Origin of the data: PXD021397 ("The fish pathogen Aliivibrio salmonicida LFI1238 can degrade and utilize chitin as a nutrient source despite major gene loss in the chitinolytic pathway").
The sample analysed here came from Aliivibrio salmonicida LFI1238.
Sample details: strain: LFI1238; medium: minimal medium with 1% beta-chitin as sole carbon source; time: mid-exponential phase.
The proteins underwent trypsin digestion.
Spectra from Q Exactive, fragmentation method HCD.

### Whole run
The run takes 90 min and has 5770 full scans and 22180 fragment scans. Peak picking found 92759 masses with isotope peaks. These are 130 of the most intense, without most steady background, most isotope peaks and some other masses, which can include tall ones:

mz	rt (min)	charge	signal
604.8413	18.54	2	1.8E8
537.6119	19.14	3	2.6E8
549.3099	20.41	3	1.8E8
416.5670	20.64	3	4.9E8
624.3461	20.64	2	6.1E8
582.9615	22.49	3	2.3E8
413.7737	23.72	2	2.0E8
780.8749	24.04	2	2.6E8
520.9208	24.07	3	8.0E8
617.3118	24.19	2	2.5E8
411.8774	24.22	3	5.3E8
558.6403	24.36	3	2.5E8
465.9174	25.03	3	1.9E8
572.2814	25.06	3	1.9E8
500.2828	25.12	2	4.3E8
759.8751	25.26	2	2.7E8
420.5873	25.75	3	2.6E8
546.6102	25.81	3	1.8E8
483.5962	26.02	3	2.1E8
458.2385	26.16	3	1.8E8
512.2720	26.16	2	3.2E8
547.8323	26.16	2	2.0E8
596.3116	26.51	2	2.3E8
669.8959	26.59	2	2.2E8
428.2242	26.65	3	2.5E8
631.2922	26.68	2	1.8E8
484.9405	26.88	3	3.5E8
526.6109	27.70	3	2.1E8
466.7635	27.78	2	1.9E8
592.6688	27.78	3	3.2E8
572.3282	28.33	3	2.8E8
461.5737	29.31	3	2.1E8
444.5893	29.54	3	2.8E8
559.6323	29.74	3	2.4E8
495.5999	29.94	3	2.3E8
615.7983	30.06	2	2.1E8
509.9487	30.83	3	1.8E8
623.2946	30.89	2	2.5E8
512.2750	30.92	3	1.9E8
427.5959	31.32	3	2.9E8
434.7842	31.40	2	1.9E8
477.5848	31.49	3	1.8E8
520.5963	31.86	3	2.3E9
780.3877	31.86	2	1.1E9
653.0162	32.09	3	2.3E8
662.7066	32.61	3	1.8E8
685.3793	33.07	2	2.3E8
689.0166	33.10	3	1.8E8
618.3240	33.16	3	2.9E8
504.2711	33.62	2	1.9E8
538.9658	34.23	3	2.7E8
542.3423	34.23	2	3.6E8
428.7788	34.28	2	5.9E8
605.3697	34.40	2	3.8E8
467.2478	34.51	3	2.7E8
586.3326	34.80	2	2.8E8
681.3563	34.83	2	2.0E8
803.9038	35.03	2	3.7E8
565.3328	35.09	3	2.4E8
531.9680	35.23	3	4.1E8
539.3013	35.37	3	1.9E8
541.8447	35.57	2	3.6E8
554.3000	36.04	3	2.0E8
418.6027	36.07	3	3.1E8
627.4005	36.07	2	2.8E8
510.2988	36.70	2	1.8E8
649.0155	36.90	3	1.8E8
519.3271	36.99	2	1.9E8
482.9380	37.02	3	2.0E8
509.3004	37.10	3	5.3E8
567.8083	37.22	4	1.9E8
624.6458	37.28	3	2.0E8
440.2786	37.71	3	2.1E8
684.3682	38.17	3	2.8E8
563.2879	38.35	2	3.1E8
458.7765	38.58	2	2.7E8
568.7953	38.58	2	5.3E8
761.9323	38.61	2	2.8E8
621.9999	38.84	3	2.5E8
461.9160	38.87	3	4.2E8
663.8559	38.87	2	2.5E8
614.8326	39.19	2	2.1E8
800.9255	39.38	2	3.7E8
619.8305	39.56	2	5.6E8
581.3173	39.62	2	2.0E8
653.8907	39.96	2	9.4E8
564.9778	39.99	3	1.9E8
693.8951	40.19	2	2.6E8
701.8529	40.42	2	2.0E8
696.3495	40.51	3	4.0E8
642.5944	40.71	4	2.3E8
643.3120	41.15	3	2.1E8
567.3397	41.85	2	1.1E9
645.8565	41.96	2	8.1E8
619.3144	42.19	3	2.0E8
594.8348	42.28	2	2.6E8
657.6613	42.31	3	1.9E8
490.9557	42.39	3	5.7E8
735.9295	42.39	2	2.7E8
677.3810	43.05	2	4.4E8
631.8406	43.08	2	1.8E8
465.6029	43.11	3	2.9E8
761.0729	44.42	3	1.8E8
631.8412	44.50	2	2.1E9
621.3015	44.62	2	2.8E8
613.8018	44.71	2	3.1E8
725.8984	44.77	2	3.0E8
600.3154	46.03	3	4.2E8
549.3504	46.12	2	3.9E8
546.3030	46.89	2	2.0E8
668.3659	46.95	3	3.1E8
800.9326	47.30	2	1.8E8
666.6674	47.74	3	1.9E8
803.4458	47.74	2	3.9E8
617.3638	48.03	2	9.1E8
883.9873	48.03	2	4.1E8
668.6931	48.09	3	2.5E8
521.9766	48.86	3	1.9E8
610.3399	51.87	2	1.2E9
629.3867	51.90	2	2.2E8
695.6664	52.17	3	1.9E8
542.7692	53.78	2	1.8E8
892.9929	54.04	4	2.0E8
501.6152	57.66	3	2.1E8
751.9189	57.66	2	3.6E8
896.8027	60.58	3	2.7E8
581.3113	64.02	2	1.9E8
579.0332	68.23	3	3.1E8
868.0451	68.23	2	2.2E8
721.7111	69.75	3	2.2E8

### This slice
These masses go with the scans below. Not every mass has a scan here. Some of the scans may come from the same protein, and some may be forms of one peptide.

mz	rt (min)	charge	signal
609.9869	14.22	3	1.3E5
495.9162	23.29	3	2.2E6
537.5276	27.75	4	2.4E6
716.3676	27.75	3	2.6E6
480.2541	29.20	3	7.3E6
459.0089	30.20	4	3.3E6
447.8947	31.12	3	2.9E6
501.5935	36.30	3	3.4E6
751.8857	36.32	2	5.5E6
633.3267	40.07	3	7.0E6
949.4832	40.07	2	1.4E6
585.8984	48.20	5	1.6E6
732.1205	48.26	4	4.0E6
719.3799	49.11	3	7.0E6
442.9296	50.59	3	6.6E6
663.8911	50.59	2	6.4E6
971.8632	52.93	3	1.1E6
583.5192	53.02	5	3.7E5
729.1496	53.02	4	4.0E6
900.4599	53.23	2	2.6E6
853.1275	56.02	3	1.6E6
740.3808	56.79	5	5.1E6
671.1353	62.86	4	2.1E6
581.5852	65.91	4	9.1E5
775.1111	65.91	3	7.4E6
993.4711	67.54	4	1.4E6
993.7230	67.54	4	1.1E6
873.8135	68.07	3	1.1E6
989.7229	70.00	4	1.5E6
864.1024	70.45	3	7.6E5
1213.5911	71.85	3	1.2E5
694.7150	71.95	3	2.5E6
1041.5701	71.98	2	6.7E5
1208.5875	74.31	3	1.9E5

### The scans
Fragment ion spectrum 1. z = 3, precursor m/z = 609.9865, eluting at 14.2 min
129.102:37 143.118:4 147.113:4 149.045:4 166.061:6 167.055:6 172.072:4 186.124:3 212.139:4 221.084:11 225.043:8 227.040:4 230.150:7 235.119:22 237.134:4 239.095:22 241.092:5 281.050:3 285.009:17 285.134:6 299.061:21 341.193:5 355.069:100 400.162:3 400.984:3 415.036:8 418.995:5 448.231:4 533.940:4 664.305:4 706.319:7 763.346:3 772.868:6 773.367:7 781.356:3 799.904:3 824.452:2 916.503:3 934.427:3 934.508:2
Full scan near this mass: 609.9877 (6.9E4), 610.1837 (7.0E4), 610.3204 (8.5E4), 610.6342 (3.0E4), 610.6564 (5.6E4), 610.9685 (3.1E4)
Matched peaks: none
Putative peptide: unidentified

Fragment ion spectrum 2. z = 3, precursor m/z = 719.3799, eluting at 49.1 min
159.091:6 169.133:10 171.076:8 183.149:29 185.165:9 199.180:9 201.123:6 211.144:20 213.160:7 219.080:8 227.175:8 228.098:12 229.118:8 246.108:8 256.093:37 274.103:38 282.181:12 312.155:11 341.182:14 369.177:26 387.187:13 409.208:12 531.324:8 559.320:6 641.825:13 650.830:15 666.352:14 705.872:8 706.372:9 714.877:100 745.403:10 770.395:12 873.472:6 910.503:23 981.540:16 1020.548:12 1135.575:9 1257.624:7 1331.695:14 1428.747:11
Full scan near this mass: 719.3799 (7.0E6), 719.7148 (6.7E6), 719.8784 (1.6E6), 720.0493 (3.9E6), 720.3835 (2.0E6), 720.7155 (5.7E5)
Matched peaks:
531.324	y4
873.472	y7 +QVD
1020.548	y8 +F
1135.575	y9 +D
1331.695	y11 +PV
666.352	y11(2+)
1428.747	y12 +P
714.877	y12(2+)
274.103	b3 +DGT
387.187	b4 +L
705.872	y12-18(2+)
770.395	y13-18(2+)
256.093	b3-18
369.177	b4-18
246.108	a3
185.165	IV-28 internal
199.180	LI-28 internal
201.123	VE-28 internal
213.160	IV internal
227.175	LI internal
229.118	VE internal
312.155	PVD internal
409.208	PPVD internal
706.372	y12-18(2+) 13C
Putative peptide: DGTLIVEPPVDFQVDRLDK
Probability: 90%
From: Histidine biosynthesis bifunctional protein HisB (hisB, B6EJ90)

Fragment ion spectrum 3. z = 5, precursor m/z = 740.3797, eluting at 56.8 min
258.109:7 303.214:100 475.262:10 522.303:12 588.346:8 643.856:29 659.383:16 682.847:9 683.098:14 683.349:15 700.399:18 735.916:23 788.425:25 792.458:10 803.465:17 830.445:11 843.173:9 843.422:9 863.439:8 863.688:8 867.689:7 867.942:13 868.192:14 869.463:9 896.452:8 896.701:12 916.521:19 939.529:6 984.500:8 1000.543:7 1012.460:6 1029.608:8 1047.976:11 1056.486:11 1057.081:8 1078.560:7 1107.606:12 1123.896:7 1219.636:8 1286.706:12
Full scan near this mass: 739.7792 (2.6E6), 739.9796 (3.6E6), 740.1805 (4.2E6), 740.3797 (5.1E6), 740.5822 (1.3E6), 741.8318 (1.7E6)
Matched peaks:
303.214	y2 +KR
475.262	y4 +GD
588.346	y5 +L
659.383	y6 +A
788.425	y7 +E
916.521	y8 +K
1029.608	y9 +L
1286.706	y12 +GEA
643.856	y12(2+)
700.399	y13(2+) +L
735.916	y14(2+) +A
792.458	y15(2+) +L
1000.543	y19(2+)
1057.081	y20(2+) +I
1107.606	y21(2+) +T
1056.486	b19(2+)
1012.460	b18-17(2+)
1047.976	b19-17(2+)
258.109	GEA internal
Putative peptide: INVDGDLHIDDHHTIEDTALALGEALKEALGDKR at M+3
Probability: 80%
Could also be: IN(+0.98)VDGDLHIDDHHTIEDTALALGEALKEALGDKR at M+2, 10%
From: Histidine biosynthesis bifunctional protein HisB (hisB, B6EJ90)

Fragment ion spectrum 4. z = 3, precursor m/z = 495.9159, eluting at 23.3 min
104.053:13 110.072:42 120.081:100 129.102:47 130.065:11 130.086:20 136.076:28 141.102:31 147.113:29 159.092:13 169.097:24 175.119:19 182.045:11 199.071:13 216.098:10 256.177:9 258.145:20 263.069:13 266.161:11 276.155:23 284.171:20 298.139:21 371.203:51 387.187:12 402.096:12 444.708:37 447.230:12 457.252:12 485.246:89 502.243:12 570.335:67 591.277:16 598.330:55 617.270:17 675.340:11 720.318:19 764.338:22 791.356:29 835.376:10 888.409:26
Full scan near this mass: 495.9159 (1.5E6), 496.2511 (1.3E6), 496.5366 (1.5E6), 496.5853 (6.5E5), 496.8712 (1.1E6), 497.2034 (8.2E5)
Matched peaks: none
Putative peptide: no confident match

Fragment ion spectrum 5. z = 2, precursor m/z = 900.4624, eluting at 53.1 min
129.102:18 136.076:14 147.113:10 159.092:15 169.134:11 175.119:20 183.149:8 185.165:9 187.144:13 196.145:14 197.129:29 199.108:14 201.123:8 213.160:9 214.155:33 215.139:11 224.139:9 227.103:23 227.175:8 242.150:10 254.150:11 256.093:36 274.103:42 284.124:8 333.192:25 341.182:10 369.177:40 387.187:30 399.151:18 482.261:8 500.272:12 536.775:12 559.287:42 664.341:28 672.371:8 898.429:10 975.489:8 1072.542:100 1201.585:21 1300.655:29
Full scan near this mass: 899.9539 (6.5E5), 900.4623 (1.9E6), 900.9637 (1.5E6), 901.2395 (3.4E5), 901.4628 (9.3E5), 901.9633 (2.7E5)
Relative to scan 2, the neutral mass is about 356.21 Da lighter. Shared peaks include that scan's b3 and b4. Moved by the same mass, divided by the ion's charge: that scan's y4 to 175.119 (y1 here), y8 to 664.341 (y5 here), y11 to 975.489 (y8 here), y12 to 1072.542 (y9 here), y12(2+) to 536.775 (y9(2+) here).
Matched peaks:
175.119	y1 +R
664.341	y5
975.489	y8 +PVD
1072.542	y9 +P
536.775	y9(2+)
1201.585	y10 +E
1300.655	y11 +V
274.103	b3 +DGT
387.187	b4 +L
500.272	b5 +I
256.093	b3-18
369.177	b4-18
482.261	b5-18
169.134	PV-28 internal
185.165	IV-28 internal
187.144	TL-28 internal
197.129	PV internal
199.108	EP-28 internal
213.160	IV internal
215.139	TL internal
227.103	EP internal
227.175	LI internal
Putative peptide: DGTLIVEPPVDFQVDR
Probability: 99%
From: Histidine biosynthesis bifunctional protein HisB (hisB, B6EJ90)

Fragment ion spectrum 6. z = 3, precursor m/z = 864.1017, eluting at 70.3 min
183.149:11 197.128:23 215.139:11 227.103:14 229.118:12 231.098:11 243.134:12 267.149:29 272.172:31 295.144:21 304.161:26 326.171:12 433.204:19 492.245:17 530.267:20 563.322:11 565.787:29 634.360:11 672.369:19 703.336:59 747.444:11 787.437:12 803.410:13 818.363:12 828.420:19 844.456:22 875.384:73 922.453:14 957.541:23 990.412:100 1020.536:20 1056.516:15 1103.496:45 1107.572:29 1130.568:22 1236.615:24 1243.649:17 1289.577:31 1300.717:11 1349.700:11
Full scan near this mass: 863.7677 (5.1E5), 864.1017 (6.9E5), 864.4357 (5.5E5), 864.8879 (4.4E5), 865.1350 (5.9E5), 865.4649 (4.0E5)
Matched peaks:
304.161	y2 +ER
433.204	y3 +E
703.336	y6 +GNV
818.363	y7 +D
875.384	y8 +G
990.412	y9 +D
1103.496	y10 +I
1289.577	y11 +W
492.245	b4
787.437	b7 +PVV
844.456	b8 +G
957.541	b9 +L
1300.717	b12 +ITE
197.128	PV internal
215.139	IT internal
229.118	ID internal
231.098	TE internal
Putative peptide: DTKFPVVGLITEWIDGDGNVEER at M+1
Probability: 99%
From: CTP synthase (pyrG, B6EKL9)

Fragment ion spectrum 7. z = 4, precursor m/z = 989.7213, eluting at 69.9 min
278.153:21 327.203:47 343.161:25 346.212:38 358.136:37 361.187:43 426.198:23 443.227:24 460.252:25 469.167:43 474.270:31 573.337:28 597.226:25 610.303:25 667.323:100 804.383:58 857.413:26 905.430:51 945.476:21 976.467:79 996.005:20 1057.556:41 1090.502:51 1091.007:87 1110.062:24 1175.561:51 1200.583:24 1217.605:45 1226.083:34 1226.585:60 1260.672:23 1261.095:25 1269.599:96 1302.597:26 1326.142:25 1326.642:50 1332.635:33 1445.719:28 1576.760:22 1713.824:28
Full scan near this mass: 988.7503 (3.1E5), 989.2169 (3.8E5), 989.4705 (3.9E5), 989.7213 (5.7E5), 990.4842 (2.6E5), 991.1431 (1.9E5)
Matched peaks:
278.153	y2 +MK
610.303	y5 +GFQ
667.323	y6 +G
804.383	y7 +H
905.430	y8 +T
976.467	y9 +A
1217.605	y11 +QI
1332.635	y12 +D
1445.719	y13 +L
1576.760	y14 +M
1713.824	y15 +H
857.413	y15(2+)
1090.502	y19(2+)
1175.561	y21(2+) +GL
1226.083	y22(2+) +T
1269.599	y23(2+) +S
1326.142	y24(2+) +I
346.212	b3 +VFV
460.252	b4 +N
573.337	b5 +L
945.476	b8 +DEQ
1302.597	b12
1200.583	y11-17
1261.095	y23-17(2+)
443.227	b4-17
327.203	VNL internal
343.161	NLD internal
358.136	GGNE internal
361.187	FVN internal
474.270	FVNL internal
1091.007	y19(2+) 13C
1226.585	y22(2+) 13C
1326.642	y24(2+) 13C
Putative peptide: VFVNLDEQGGNEISTGLGFFDHMLDQIATHGGFQMK at M+3
Probability: 90%
Could also be: VFVNLDEQGGN(+0.98)EISTGLGFFDHMLDQIATHGGFQMK at M+2, 5%
From: Histidine biosynthesis bifunctional protein HisB (hisB, B6EJ90)

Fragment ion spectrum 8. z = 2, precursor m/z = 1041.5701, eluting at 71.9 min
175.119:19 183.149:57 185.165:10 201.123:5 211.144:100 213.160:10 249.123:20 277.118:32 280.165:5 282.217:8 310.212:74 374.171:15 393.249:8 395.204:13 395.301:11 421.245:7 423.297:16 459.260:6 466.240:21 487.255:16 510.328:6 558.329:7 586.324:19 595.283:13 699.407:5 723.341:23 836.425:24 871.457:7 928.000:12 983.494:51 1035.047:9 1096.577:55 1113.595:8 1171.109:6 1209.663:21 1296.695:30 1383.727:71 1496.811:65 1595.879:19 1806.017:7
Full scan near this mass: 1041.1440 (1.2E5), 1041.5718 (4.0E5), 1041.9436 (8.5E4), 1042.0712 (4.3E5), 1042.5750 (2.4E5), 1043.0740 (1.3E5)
Matched peaks:
175.119	y1 +R
395.204	y3 +GY
466.240	y4 +A
595.283	y5 +E
723.341	y6 +Q
836.425	y7 +L
983.494	y8 +F
1096.577	y9 +L
1209.663	y10 +L
1296.695	y11 +S
1383.727	y12 +S
1496.811	y13 +I
1595.879	y14 +V
1806.017	y16 +PL
277.118	b2 +FE
374.171	b3 +P
487.255	b4 +L
586.324	b5 +V
699.407	b6 +I
249.123	a2
459.260	a4
558.329	a5
183.149	PL-28 internal
185.165	LV-28 internal
201.123	IS internal
211.144	PL internal
213.160	LV internal
310.212	PLV internal
423.297	PLVI internal
510.328	PLVIS internal
Putative peptide: FEPLVISSLLFLQEAGYR
Probability: 99%
From: Histidine biosynthesis bifunctional protein HisB (hisB, B6EJ90)

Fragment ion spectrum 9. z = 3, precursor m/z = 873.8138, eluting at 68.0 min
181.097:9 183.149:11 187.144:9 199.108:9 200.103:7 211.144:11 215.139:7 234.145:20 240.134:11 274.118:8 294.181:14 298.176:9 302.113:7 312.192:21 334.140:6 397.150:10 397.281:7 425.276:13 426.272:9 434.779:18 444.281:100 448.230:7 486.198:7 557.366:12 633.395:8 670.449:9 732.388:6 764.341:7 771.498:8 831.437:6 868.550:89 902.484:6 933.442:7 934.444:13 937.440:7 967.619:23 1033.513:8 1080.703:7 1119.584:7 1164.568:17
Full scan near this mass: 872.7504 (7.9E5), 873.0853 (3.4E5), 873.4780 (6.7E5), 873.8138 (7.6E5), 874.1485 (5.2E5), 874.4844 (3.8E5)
Matched peaks: none
Putative peptide: not identified

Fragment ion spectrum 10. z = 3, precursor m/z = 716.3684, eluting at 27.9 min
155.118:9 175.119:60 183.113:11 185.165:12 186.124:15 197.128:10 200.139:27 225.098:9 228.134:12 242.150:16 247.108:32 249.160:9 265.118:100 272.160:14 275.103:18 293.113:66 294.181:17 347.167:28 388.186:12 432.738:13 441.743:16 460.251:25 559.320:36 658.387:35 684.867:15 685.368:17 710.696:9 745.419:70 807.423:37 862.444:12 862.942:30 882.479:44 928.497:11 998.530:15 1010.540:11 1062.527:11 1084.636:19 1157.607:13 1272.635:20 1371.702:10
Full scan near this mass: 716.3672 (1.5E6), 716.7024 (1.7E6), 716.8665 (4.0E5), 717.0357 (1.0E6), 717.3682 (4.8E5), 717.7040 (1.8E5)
Matched peaks:
175.119	y1 +R
347.167	y3 +GD
460.251	y4 +I
559.320	y5 +V
658.387	y6 +V
745.419	y7 +S
882.479	y8 +H
441.743	y8(2+)
1010.540	y9 +Q
1157.607	y10 +F
1272.635	y11 +D
1371.702	y12 +V
807.423	y15(2+) +GGK
293.113	b2 +EY
432.738	y8-18(2+)
862.444	y16-18(2+)
862.942	y16-17(2+)
275.103	b2-18
388.186	b3-18
265.118	a2
710.696	precursor-17(3+)
186.124	GK internal
225.098	HS internal
242.150	LQ internal
Putative peptide: EYLQGGKVDFQHSVVIGDR
Probability: 99%
From: Histidine biosynthesis bifunctional protein HisB (hisB, B6EJ90)

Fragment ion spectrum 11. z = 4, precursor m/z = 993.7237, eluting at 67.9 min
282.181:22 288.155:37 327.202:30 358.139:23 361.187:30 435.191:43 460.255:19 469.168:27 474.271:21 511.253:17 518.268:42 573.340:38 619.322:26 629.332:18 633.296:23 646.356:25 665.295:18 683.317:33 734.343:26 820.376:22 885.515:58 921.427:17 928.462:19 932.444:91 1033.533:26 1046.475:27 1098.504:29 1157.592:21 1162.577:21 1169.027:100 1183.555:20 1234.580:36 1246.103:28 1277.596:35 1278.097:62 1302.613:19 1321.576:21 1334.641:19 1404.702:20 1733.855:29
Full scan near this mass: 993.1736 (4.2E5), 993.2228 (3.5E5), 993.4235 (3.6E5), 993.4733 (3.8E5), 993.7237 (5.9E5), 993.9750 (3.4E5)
Matched peaks:
683.317	y6
820.376	y7 +H
921.427	y8 +T
1098.504	y19(2+)
1183.555	y21(2+) +GL
1277.596	y23(2+) +ST
460.255	b4
573.340	b5 +L
619.322	y6-64
928.462	y9-64
1278.097	y23(2+) 13C
Putative peptide: VFVNLDEQGGNEISTGLGFFDHMLDQIATHGGFQM(+15.99)K at M+3
Probability: 90%
From: Histidine biosynthesis bifunctional protein HisB (hisB, B6EJ90)

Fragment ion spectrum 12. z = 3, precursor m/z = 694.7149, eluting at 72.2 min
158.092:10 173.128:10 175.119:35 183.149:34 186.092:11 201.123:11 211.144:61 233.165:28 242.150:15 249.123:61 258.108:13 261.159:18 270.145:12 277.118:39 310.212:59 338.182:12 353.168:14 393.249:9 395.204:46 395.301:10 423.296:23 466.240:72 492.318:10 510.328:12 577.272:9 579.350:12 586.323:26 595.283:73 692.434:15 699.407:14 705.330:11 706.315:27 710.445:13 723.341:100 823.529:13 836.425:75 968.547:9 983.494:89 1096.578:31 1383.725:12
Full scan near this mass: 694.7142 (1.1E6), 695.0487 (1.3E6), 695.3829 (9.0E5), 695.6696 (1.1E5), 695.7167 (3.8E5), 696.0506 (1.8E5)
Same neutral mass as scan 8, at another charge and at about the same time. The peaks in common include that scan's y3, y4, y5, y6, y7, y8, y9 and y12.
Matched peaks:
175.119	y1 +R
338.182	y2 +Y
395.204	y3 +G
466.240	y4 +A
595.283	y5 +E
723.341	y6 +Q
836.425	y7 +L
983.494	y8 +F
1096.578	y9 +L
1383.725	y12 +SSL
277.118	b2 +FE
586.323	b5 +PLV
699.407	b6 +I
158.092	y1-17
577.272	y5-18
705.330	y6-18
706.315	y6-17
353.168	y6-18(2+)
968.547	b9-18
249.123	a2
173.128	IS-28 internal
183.149	PL-28 internal
201.123	IS internal
211.144	PL internal
233.165	LF-28 internal
242.150	LQ internal
258.108	QE internal
261.159	LF internal
310.212	PLV internal
423.296	PLVI internal
510.328	PLVIS internal
Putative peptide: FEPLVISSLLFLQEAGYR
Probability: 99%
From: Histidine biosynthesis bifunctional protein HisB (hisB, B6EJ90)

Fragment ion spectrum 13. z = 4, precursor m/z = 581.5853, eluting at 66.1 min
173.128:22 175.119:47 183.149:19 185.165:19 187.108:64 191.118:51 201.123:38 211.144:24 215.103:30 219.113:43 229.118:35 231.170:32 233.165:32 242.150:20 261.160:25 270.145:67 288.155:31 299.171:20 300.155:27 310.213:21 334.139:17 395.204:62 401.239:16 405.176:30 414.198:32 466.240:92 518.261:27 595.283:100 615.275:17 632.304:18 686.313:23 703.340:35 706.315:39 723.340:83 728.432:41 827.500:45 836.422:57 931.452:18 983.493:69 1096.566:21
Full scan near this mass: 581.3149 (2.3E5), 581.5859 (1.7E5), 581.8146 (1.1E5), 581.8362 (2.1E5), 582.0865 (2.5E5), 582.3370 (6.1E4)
Relative to scan 8, this peptide measures about 241.19 Da heavier. Recurring here: that scan's y1, y3, y4, y5, y6, y7 and y8. Moved by the same mass: that scan's b4 to 728.432 (b6 here), b5 to 827.500 (b7 here).
Matched peaks:
175.119	y1 +R
395.204	y3 +GY
466.240	y4 +A
595.283	y5 +E
723.340	y6 +Q
836.422	y7 +L
983.493	y8 +F
728.432	b6
827.500	b7 +V
706.315	y6-17
299.171	b5-18(2+)
173.128	IS-28 internal
183.149	PL-28 internal
201.123	IS internal
211.144	PL internal
233.165	LF-28 internal
242.150	LQ internal
261.160	LF internal
270.145	ISS-18 internal
288.155	ISS internal
310.213	PLV internal
401.239	ISSL internal
Putative peptide: LKFEPLVISSLLFLQEAGYR
Probability: 90%
From: Histidine biosynthesis bifunctional protein HisB (hisB, B6EJ90)
Likely interfering peptide: AFADLNAIDVL (2+, m/z 581.31): b2 219.113, y2 231.170, b4 405.176, b5 518.261, b6 632.304, b7 703.340, b9 931.452

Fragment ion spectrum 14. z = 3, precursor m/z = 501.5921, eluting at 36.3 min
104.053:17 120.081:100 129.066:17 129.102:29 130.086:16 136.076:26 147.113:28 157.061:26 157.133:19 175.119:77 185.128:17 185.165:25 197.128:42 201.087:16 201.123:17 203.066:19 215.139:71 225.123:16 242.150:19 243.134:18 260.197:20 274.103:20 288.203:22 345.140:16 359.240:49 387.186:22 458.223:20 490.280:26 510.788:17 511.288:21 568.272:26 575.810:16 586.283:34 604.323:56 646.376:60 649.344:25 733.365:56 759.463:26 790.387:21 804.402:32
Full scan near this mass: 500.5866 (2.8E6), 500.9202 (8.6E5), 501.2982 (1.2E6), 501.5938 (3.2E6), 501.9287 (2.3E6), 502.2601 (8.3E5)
Matched peaks:
175.119	y1 +R
288.203	y2 +I
359.240	y3 +A
490.280	y4 +M
604.323	y5 +N
733.365	y6 +E
804.402	y7 +A
345.140	b3 +QTD
458.223	b4 +L
586.283	b5 +Q
568.272	b5-18
104.053	imm M
Putative peptide: QTDLQLAENMAIR
Probability: 99%
From: Histidine biosynthesis bifunctional protein HisB (hisB, B6EJ90)

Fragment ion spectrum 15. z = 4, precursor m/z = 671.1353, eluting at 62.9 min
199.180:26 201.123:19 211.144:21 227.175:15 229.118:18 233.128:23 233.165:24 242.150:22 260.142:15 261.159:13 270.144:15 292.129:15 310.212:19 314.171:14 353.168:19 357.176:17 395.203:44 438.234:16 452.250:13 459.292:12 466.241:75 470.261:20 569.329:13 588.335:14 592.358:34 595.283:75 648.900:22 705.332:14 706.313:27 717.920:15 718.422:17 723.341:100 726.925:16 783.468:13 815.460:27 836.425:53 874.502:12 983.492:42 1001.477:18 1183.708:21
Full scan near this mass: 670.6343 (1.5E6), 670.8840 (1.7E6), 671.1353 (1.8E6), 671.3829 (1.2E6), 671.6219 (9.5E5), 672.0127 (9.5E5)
Matched peaks:
395.203	y3 +GYR
466.241	y4 +A
595.283	y5 +E
723.341	y6 +Q
836.425	y7 +L
983.492	y8 +F
229.118	b2 +LD
874.502	b7
1183.708	b10 +PLV
592.358	b10(2+)
648.900	b11(2+) +I
705.332	y6-18
706.313	y6-17
353.168	y6-18(2+)
726.925	b13-18(2+)
783.468	b14-18(2+)
201.123	a2
199.180	LL-28 internal
211.144	PL internal
227.175	LL internal
233.165	LF-28 internal
242.150	LQ internal
261.159	LF internal
292.129	AGY internal
310.212	PLV internal
Putative peptide: LDKLKFEPLVISSLLFLQEAGYR at M+2
Probability: 90%
From: Histidine biosynthesis bifunctional protein HisB (hisB, B6EJ90)

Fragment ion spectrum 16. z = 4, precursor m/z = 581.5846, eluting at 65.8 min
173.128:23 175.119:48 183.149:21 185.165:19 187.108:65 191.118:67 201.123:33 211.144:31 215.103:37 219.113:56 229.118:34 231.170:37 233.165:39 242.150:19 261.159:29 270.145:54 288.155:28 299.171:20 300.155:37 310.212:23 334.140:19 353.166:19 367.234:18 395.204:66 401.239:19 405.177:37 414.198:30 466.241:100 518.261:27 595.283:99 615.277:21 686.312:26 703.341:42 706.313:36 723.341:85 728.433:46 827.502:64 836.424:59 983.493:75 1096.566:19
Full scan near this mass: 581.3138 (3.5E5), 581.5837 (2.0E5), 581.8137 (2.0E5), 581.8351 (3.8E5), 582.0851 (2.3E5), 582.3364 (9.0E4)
The same precursor as scan 13 and at about the same time. Recurring here: that scan's b7, y1, y3, y4, y5, y6, y7 and y8.
Matched peaks:
175.119	y1 +R
395.204	y3 +GY
466.241	y4 +A
595.283	y5 +E
723.341	y6 +Q
836.424	y7 +L
983.493	y8 +F
728.433	b6
827.502	b7 +V
706.313	y6-17
353.166	y6-18(2+)
299.171	b5-18(2+)
173.128	IS-28 internal
183.149	PL-28 internal
201.123	IS internal
211.144	PL internal
233.165	LF-28 internal
242.150	LQ internal
261.159	LF internal
270.145	ISS-18 internal
288.155	ISS internal
310.212	PLV internal
401.239	ISSL internal
518.261	FLQE internal
Putative peptide: LKFEPLVISSLLFLQEAGYR
Probability: 99%
From: Histidine biosynthesis bifunctional protein HisB (hisB, B6EJ90)

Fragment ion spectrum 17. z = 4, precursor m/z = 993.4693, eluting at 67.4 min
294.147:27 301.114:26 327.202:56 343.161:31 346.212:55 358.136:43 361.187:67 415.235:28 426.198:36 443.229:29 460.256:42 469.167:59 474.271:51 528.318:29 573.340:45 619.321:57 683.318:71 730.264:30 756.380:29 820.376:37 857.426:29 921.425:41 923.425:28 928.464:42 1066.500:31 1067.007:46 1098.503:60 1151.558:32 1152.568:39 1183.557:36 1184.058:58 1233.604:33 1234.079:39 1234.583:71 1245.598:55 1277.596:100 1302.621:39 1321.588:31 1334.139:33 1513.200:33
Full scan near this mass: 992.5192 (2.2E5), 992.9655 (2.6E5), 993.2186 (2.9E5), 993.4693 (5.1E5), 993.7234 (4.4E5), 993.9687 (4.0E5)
Matched peaks:
294.147	y2 +M(+15.99)K
683.318	y6
820.376	y7 +H
921.425	y8 +T
1233.604	y11 +QIA
1098.503	y19(2+)
1183.557	y21(2+) +GL
1234.079	y22(2+) +T
1277.596	y23(2+) +S
1334.139	y24(2+) +I
1513.200	y28(2+)
346.212	b3 +VFV
460.256	b4 +N
573.340	b5 +L
619.321	y6-64
756.380	y7-64
857.426	y8-64
928.464	y9-64
1066.500	y19-64(2+)
1151.558	y21-64(2+)
1245.598	y23-64(2+)
443.229	b4-17
327.202	VNL internal
343.161	NLD internal
358.136	QGGN(+0.98) internal
361.187	FVN internal
474.271	FVNL internal
1067.007	y19-64(2+) 13C
1184.058	y21(2+) 13C
1234.583	y22(2+) 13C
Putative peptide: VFVNLDEQGGN(+0.98)EISTGLGFFDHMLDQIATHGGFQM(+15.99)K at M+1
Probability: 55%
Could also be: VFVNLDEQGGNEISTGLGFFDHMLDQIATHGGFQM(+15.99)K at M+2, 30%
From: Histidine biosynthesis bifunctional protein HisB (hisB, B6EJ90)

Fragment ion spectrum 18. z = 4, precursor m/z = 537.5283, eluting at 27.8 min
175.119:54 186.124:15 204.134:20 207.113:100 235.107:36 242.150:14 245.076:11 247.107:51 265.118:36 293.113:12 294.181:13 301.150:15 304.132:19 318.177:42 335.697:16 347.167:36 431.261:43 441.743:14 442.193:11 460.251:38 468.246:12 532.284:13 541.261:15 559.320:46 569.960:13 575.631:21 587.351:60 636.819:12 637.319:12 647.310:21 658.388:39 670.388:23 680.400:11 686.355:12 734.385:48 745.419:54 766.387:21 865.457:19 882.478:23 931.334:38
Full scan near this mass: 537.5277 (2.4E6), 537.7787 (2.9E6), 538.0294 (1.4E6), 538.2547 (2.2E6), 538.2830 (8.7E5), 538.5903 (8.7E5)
Same neutral mass as scan 10, in a different charge state and at about the same time. Recurring here: scan 10's y1, y3, y4, y5, y6, y7, y8 and y8(2+).
Matched peaks:
175.119	y1 +R
347.167	y3 +GD
460.251	y4 +I
559.320	y5 +V
658.388	y6 +V
745.419	y7 +S
882.478	y8 +H
441.743	y8(2+)
636.819	y11(2+) +DFQ
686.355	y12(2+) +V
293.113	b2 +EY
865.457	y8-17
265.118	a2
637.319	y11(2+) 13C
Putative peptide: EYLQGGKVDFQHSVVIGDR
Probability: 99%
From: Histidine biosynthesis bifunctional protein HisB (hisB, B6EJ90)
Likely interfering peptide: AYEDAETVM(+15.99)GVINGK (3+, m/z 538.26): y2 204.134, b2 235.107, y3 318.177, y4 431.261, y6 587.351, y7 734.385

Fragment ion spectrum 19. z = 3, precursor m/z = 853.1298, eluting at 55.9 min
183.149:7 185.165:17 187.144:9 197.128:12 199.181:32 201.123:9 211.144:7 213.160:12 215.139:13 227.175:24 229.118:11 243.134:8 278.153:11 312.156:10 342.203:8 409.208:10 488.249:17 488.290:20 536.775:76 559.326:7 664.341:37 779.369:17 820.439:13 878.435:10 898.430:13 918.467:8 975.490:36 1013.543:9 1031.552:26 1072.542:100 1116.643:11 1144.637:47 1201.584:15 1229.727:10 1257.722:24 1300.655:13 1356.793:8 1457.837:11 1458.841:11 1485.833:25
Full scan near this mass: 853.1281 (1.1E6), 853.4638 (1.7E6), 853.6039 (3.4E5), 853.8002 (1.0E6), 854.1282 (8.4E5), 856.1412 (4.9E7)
Relative to scan 5, the neutral mass is about 757.46 Da heavier. The peaks in common include that scan's y5, y8, y9, y9(2+), y10 and y11. Moved by the same mass: that scan's b3 to 1031.552 (b9 here), b4 to 1144.637 (b10 here), b5 to 1257.722 (b11 here).
Matched peaks:
664.341	y5
779.369	y6 +D
878.435	y7 +V
975.490	y8 +P
488.249	y8(2+)
1072.542	y9 +P
536.775	y9(2+)
1201.584	y10 +E
1300.655	y11 +V
227.175	b2 +IL
1031.552	b9
1144.637	b10 +L
1257.722	b11 +I
1356.793	b12 +V
1485.833	b13 +E
1013.543	b9-18
199.181	a2
1116.643	a10
1229.727	a11
1457.837	a13
185.165	IV-28 internal
187.144	TL-28 internal
197.128	PV internal
201.123	ID-28 internal
213.160	IV internal
215.139	TL internal
229.118	ID internal
312.156	PVD internal
342.203	IVE internal
409.208	PPVD internal
1458.841	a13 13C
Putative peptide: ILFIDRDGTLIVEPPVDFQVDR
Probability: 90%
From: Histidine biosynthesis bifunctional protein HisB (hisB, B6EJ90)

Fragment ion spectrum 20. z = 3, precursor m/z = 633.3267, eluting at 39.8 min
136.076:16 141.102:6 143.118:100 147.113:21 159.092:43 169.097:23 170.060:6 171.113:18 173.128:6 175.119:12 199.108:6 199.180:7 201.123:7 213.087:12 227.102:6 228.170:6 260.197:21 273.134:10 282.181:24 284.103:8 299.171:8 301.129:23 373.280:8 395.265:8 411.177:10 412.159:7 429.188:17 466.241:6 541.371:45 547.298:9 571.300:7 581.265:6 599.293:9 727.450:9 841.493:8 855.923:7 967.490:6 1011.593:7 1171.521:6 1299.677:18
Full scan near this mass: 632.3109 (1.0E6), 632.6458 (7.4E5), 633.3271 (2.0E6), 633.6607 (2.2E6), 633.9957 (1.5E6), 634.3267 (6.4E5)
Matched peaks:
147.113	y1 +K
260.197	y2 +L
373.280	y3 +I
541.371	y5 +PA
727.450	y6 +W
841.493	y7 +N
1299.677	y11
171.113	b2 +GI
299.171	b3 +Q
599.293	b5 +YH
1171.521	b10
855.923	y14-17(2+)
143.118	a2
571.300	a5
141.102	PA-28 internal
169.097	PA internal
199.108	PE-28 internal
227.102	PE internal
273.134	YH-28 internal
282.181	PAI internal
301.129	YH internal
395.265	PAIL internal
429.188	QYH internal
136.076	imm Y
159.092	imm W
Putative peptide: GIQYHPETMNWPAILK
Probability: 99%
From: Histidine biosynthesis bifunctional protein HisB (hisB, B6EJ90)

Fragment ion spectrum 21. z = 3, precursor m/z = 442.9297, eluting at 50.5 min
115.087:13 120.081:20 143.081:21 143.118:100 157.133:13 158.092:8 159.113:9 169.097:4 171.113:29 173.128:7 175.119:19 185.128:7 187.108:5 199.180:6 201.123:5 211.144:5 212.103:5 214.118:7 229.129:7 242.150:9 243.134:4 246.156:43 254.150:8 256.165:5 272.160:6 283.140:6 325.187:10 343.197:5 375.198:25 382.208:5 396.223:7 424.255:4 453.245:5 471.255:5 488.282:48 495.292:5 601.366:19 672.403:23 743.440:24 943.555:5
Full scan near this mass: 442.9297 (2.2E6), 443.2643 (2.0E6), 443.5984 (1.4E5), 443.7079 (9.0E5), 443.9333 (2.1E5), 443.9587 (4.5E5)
Matched peaks:
175.119	y1 +R
246.156	y2 +A
375.198	y3 +E
488.282	y4 +L
601.366	y5 +I
672.403	y6 +A
743.440	y7 +A
943.555	y9 +SL
171.113	b2 +GI
242.150	b3 +A
471.255	b6 +AAS
158.092	y1-17
229.129	y2-17
453.245	b6-18
143.118	a2
115.087	AA-28 internal
143.081	AA internal
157.133	IA-28 internal
173.128	SL-28 internal
185.128	IA internal
201.123	SL internal
214.118	AAA internal
243.134	LE internal
254.150	ASL-18 internal
256.165	IAA internal
272.160	ASL internal
343.197	AASL internal
Putative peptide: GIAAASLAAILEAR
Probability: 99%
From: CTP synthase (pyrG, B6EKL9)

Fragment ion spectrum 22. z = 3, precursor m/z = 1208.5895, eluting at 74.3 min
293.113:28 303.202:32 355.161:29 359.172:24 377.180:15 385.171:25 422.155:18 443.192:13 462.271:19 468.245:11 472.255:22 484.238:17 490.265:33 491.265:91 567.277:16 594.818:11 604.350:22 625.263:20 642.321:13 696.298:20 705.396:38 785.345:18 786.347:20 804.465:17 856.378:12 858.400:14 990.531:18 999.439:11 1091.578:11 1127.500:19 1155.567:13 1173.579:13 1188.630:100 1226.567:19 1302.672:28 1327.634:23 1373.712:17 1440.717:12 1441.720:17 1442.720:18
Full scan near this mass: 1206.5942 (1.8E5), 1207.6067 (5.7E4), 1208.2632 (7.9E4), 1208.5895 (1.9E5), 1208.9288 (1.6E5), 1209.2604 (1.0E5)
Matched peaks:
303.202	y3 +VGK
491.265	y5 +GM
604.350	y6 +I
705.396	y7 +T
804.465	y8 +V
990.531	y10 +GE
1091.578	y11 +T
1188.630	y12 +P
594.818	y12(2+)
1302.672	y13 +N
1373.712	y14 +A
490.265	b5
1173.579	b12
472.255	b5-18
1155.567	b12-18
462.271	a5
293.113	YE internal
355.161	PAAD internal
385.171	PTGE internal
422.155	YEE internal
468.245	PAADL internal
484.238	PTGEV internal
Putative peptide: FGITAPAADLSEWEQVIYEEANPTGEVTIGMVGK at M+1
Probability: 65%
Could also be: FGITAPAADLSEWEQ(+0.98)VIYEEANPTGEVTIGMVGK, 25%
From: CTP synthase (pyrG, B6EKL9)

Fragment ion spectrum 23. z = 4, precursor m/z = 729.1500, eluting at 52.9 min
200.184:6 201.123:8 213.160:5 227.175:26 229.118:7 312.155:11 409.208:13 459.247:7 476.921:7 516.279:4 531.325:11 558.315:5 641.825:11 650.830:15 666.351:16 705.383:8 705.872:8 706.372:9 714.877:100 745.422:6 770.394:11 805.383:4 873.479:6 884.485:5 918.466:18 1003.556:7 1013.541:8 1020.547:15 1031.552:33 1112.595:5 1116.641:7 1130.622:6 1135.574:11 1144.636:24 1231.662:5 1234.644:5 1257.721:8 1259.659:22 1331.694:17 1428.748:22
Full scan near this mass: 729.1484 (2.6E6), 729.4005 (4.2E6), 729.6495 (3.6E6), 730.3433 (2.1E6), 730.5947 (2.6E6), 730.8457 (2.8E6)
Compared with scan 19, this peptide measures about 356.20 Da heavier. Shared peaks include scan 19's b2, b9, b10 and b11. Shifted by that mass, divided by the ion's charge: that scan's y5 to 1020.547 (y8 here), y6 to 1135.574 (y9 here), y7 to 1234.644 (y10 here), y8 to 1331.694 (y11 here), y8(2+) to 666.351 (y11(2+) here).
Matched peaks:
531.325	y4
745.422	y6 +VD
1020.547	y8 +FQ
1135.574	y9 +D
1234.644	y10 +V
1331.694	y11 +P
666.351	y11(2+)
1428.748	y12 +P
714.877	y12(2+)
476.921	y12(3+)
227.175	b2 +IL
873.479	b7
1031.552	b9 +GT
516.279	b9(2+)
1144.636	b10 +L
1257.721	b11 +I
705.872	y12-18(2+)
770.394	y13-18(2+)
1013.541	b9-18
1003.556	a9
1116.641	a10
201.123	ID-28 internal
213.160	IV internal
229.118	ID internal
312.155	PVD internal
409.208	PPVD internal
706.372	y12-18(2+) 13C
Putative peptide: ILFIDRDGTLIVEPPVDFQVDRLDK
Probability: 99%
From: Histidine biosynthesis bifunctional protein HisB (hisB, B6EJ90)

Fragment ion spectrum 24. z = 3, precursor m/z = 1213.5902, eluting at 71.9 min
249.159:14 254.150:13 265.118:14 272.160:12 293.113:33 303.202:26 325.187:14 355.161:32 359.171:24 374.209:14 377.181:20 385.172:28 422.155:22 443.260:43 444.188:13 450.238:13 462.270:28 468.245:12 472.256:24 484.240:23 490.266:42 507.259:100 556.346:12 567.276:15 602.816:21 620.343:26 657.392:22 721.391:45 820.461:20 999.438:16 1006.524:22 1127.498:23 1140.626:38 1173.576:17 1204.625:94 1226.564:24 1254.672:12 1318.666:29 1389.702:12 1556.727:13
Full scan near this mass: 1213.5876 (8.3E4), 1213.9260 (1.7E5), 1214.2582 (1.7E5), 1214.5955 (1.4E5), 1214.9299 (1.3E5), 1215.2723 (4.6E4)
Matched peaks:
303.202	y3 +VGK
450.238	y4 +M(+15.99)
507.259	y5 +G
620.343	y6 +I
721.391	y7 +T
820.461	y8 +V
1006.524	y10 +GE
1204.625	y12 +PT
602.816	y12(2+)
1318.666	y13 +N
1389.702	y14 +A
490.266	b5
1173.576	b12
443.260	y5-64
556.346	y6-64
657.392	y7-64
1140.626	y12-64
1254.672	y13-64
472.256	b5-18
462.270	a5
254.150	GIT-18 internal
265.118	YE-28 internal
272.160	GIT internal
293.113	YE internal
355.161	PAAD internal
385.172	PTGE internal
422.155	YEE internal
444.188	WEQ internal
468.245	PAADL internal
484.240	PTGEV internal
Putative peptide: FGITAPAADLSEWEQVIYEEANPTGEVTIGM(+15.99)VGK
Probability: 90%
From: CTP synthase (pyrG, B6EKL9)

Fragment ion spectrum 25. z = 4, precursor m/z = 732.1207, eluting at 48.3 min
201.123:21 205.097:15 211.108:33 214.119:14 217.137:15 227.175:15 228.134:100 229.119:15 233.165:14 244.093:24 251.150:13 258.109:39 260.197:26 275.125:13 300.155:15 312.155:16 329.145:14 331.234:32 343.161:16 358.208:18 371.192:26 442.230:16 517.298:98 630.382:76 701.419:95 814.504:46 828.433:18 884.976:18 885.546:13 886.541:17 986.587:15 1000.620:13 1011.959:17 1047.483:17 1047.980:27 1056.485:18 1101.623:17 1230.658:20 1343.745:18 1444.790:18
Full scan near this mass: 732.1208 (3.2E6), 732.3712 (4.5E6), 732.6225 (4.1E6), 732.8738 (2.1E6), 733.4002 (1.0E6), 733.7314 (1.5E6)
Matched peaks:
260.197	y2 +LK
331.234	y3 +A
517.298	y5 +GE
630.382	y6 +L
701.419	y7 +A
814.504	y8 +L
885.546	y9 +A
986.587	y10 +T
1101.623	y11 +D
1230.658	y12 +E
1343.745	y13 +I
1444.790	y14 +T
228.134	b2 +IN
442.230	b4 +VD
1056.485	b19(2+)
211.108	b2-17
1011.959	b18-18(2+)
1047.483	b19-18(2+)
1047.980	b19-17(2+)
201.123	DL-28 internal
214.119	NV internal
229.119	DL internal
251.150	LH internal
258.109	GEA internal
275.125	HH internal
300.155	LGE internal
329.145	NVD internal
371.192	ALGE internal
Putative peptide: INVDGDLHIDDHHTIEDTALALGEALK
Probability: 99%
From: Histidine biosynthesis bifunctional protein HisB (hisB, B6EJ90)

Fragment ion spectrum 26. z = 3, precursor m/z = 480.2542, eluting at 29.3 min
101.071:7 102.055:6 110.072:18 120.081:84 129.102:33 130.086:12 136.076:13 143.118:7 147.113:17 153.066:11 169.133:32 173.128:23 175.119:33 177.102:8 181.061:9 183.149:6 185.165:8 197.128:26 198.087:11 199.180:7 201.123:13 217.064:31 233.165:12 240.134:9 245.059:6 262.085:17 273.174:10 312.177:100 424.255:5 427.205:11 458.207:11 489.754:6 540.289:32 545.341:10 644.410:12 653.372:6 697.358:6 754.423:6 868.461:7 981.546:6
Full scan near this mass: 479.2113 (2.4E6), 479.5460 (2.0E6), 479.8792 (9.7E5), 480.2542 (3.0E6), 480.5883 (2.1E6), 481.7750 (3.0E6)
Matched peaks:
175.119	y1 +R
312.177	y2 +H
427.205	y3 +D
540.289	y4 +L
653.372	y5 +I
754.423	y6 +T
868.461	y7 +N
981.546	y8 +I
262.085	b2 +M(+15.99)N
458.207	b4 +PV
198.087	b2-64
245.059	b2-17
424.255	NPVI internal
110.072	imm H
Putative peptide: M(+15.99)NPVINTILDHR
Probability: 99%
From: NADPH-flavin oxidoreductase (frp, B6EPX0)

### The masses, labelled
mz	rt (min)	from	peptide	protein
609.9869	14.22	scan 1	no label	-
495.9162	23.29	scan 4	no label	-
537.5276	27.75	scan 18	EYLQGGKVDFQHSVVIGDR	hisB
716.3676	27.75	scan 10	EYLQGGKVDFQHSVVIGDR	hisB
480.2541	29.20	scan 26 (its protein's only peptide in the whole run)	M(+15.99)NPVINTILDHR	frp (rests on one peptide)
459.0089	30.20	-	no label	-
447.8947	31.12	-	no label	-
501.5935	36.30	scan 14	QTDLQLAENMAIR	hisB
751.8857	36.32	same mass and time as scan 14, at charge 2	QTDLQLAENMAIR	hisB
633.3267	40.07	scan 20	GIQYHPETMNWPAILK	hisB
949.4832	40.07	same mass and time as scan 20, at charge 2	GIQYHPETMNWPAILK	hisB
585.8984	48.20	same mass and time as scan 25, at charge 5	INVDGDLHIDDHHTIEDTALALGEALK	hisB
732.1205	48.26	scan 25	INVDGDLHIDDHHTIEDTALALGEALK	hisB
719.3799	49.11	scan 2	DGTLIVEPPVDFQVDRLDK	hisB
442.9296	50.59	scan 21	GIAAASLAAILEAR	pyrG
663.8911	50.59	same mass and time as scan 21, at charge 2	GIAAASLAAILEAR	pyrG
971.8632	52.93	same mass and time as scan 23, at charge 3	ILFIDRDGTLIVEPPVDFQVDRLDK	hisB
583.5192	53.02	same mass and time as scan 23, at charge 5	ILFIDRDGTLIVEPPVDFQVDRLDK	hisB
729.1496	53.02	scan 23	ILFIDRDGTLIVEPPVDFQVDRLDK	hisB
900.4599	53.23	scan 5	DGTLIVEPPVDFQVDR	hisB
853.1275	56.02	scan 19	ILFIDRDGTLIVEPPVDFQVDR	hisB
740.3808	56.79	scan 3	INVDGDLHIDDHHTIEDTALALGEALKEALGDKR at M+3 (uncertain)	hisB
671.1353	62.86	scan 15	LDKLKFEPLVISSLLFLQEAGYR at M+2	hisB
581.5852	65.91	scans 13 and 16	LKFEPLVISSLLFLQEAGYR	hisB
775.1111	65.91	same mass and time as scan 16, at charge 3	LKFEPLVISSLLFLQEAGYR	hisB
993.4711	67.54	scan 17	VFVNLDEQGGN(+0.98)EISTGLGFFDHMLDQIATHGGFQM(+15.99)K at M+1 (uncertain)	hisB
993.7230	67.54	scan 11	VFVNLDEQGGNEISTGLGFFDHMLDQIATHGGFQM(+15.99)K at M+3	hisB
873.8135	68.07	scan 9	no label	-
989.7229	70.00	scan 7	VFVNLDEQGGNEISTGLGFFDHMLDQIATHGGFQMK at M+3	hisB
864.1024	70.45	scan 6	DTKFPVVGLITEWIDGDGNVEER at M+1	pyrG
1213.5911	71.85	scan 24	FGITAPAADLSEWEQVIYEEANPTGEVTIGM(+15.99)VGK	pyrG
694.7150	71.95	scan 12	FEPLVISSLLFLQEAGYR	hisB
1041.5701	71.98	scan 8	FEPLVISSLLFLQEAGYR	hisB
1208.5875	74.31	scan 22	FGITAPAADLSEWEQVIYEEANPTGEVTIGMVGK at M+1 (uncertain)	pyrG

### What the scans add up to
- Scans 2, 3, 5, 7, 8, 10, 11, 12, 13, 14, 15, 16, 17, 18, 19, 20, 23 and 25: 13 peptides of Histidine biosynthesis bifunctional protein HisB (hisB, B6EJ90). These scans cover residues 7-51, 115-162 and 184-253 of its 357 residues.
- Scans 6, 21, 22 and 24: 3 peptides of CTP synthase (pyrG, B6EKL9). These scans cover residues 19-32, 264-297 and 407-429 of its 546 residues.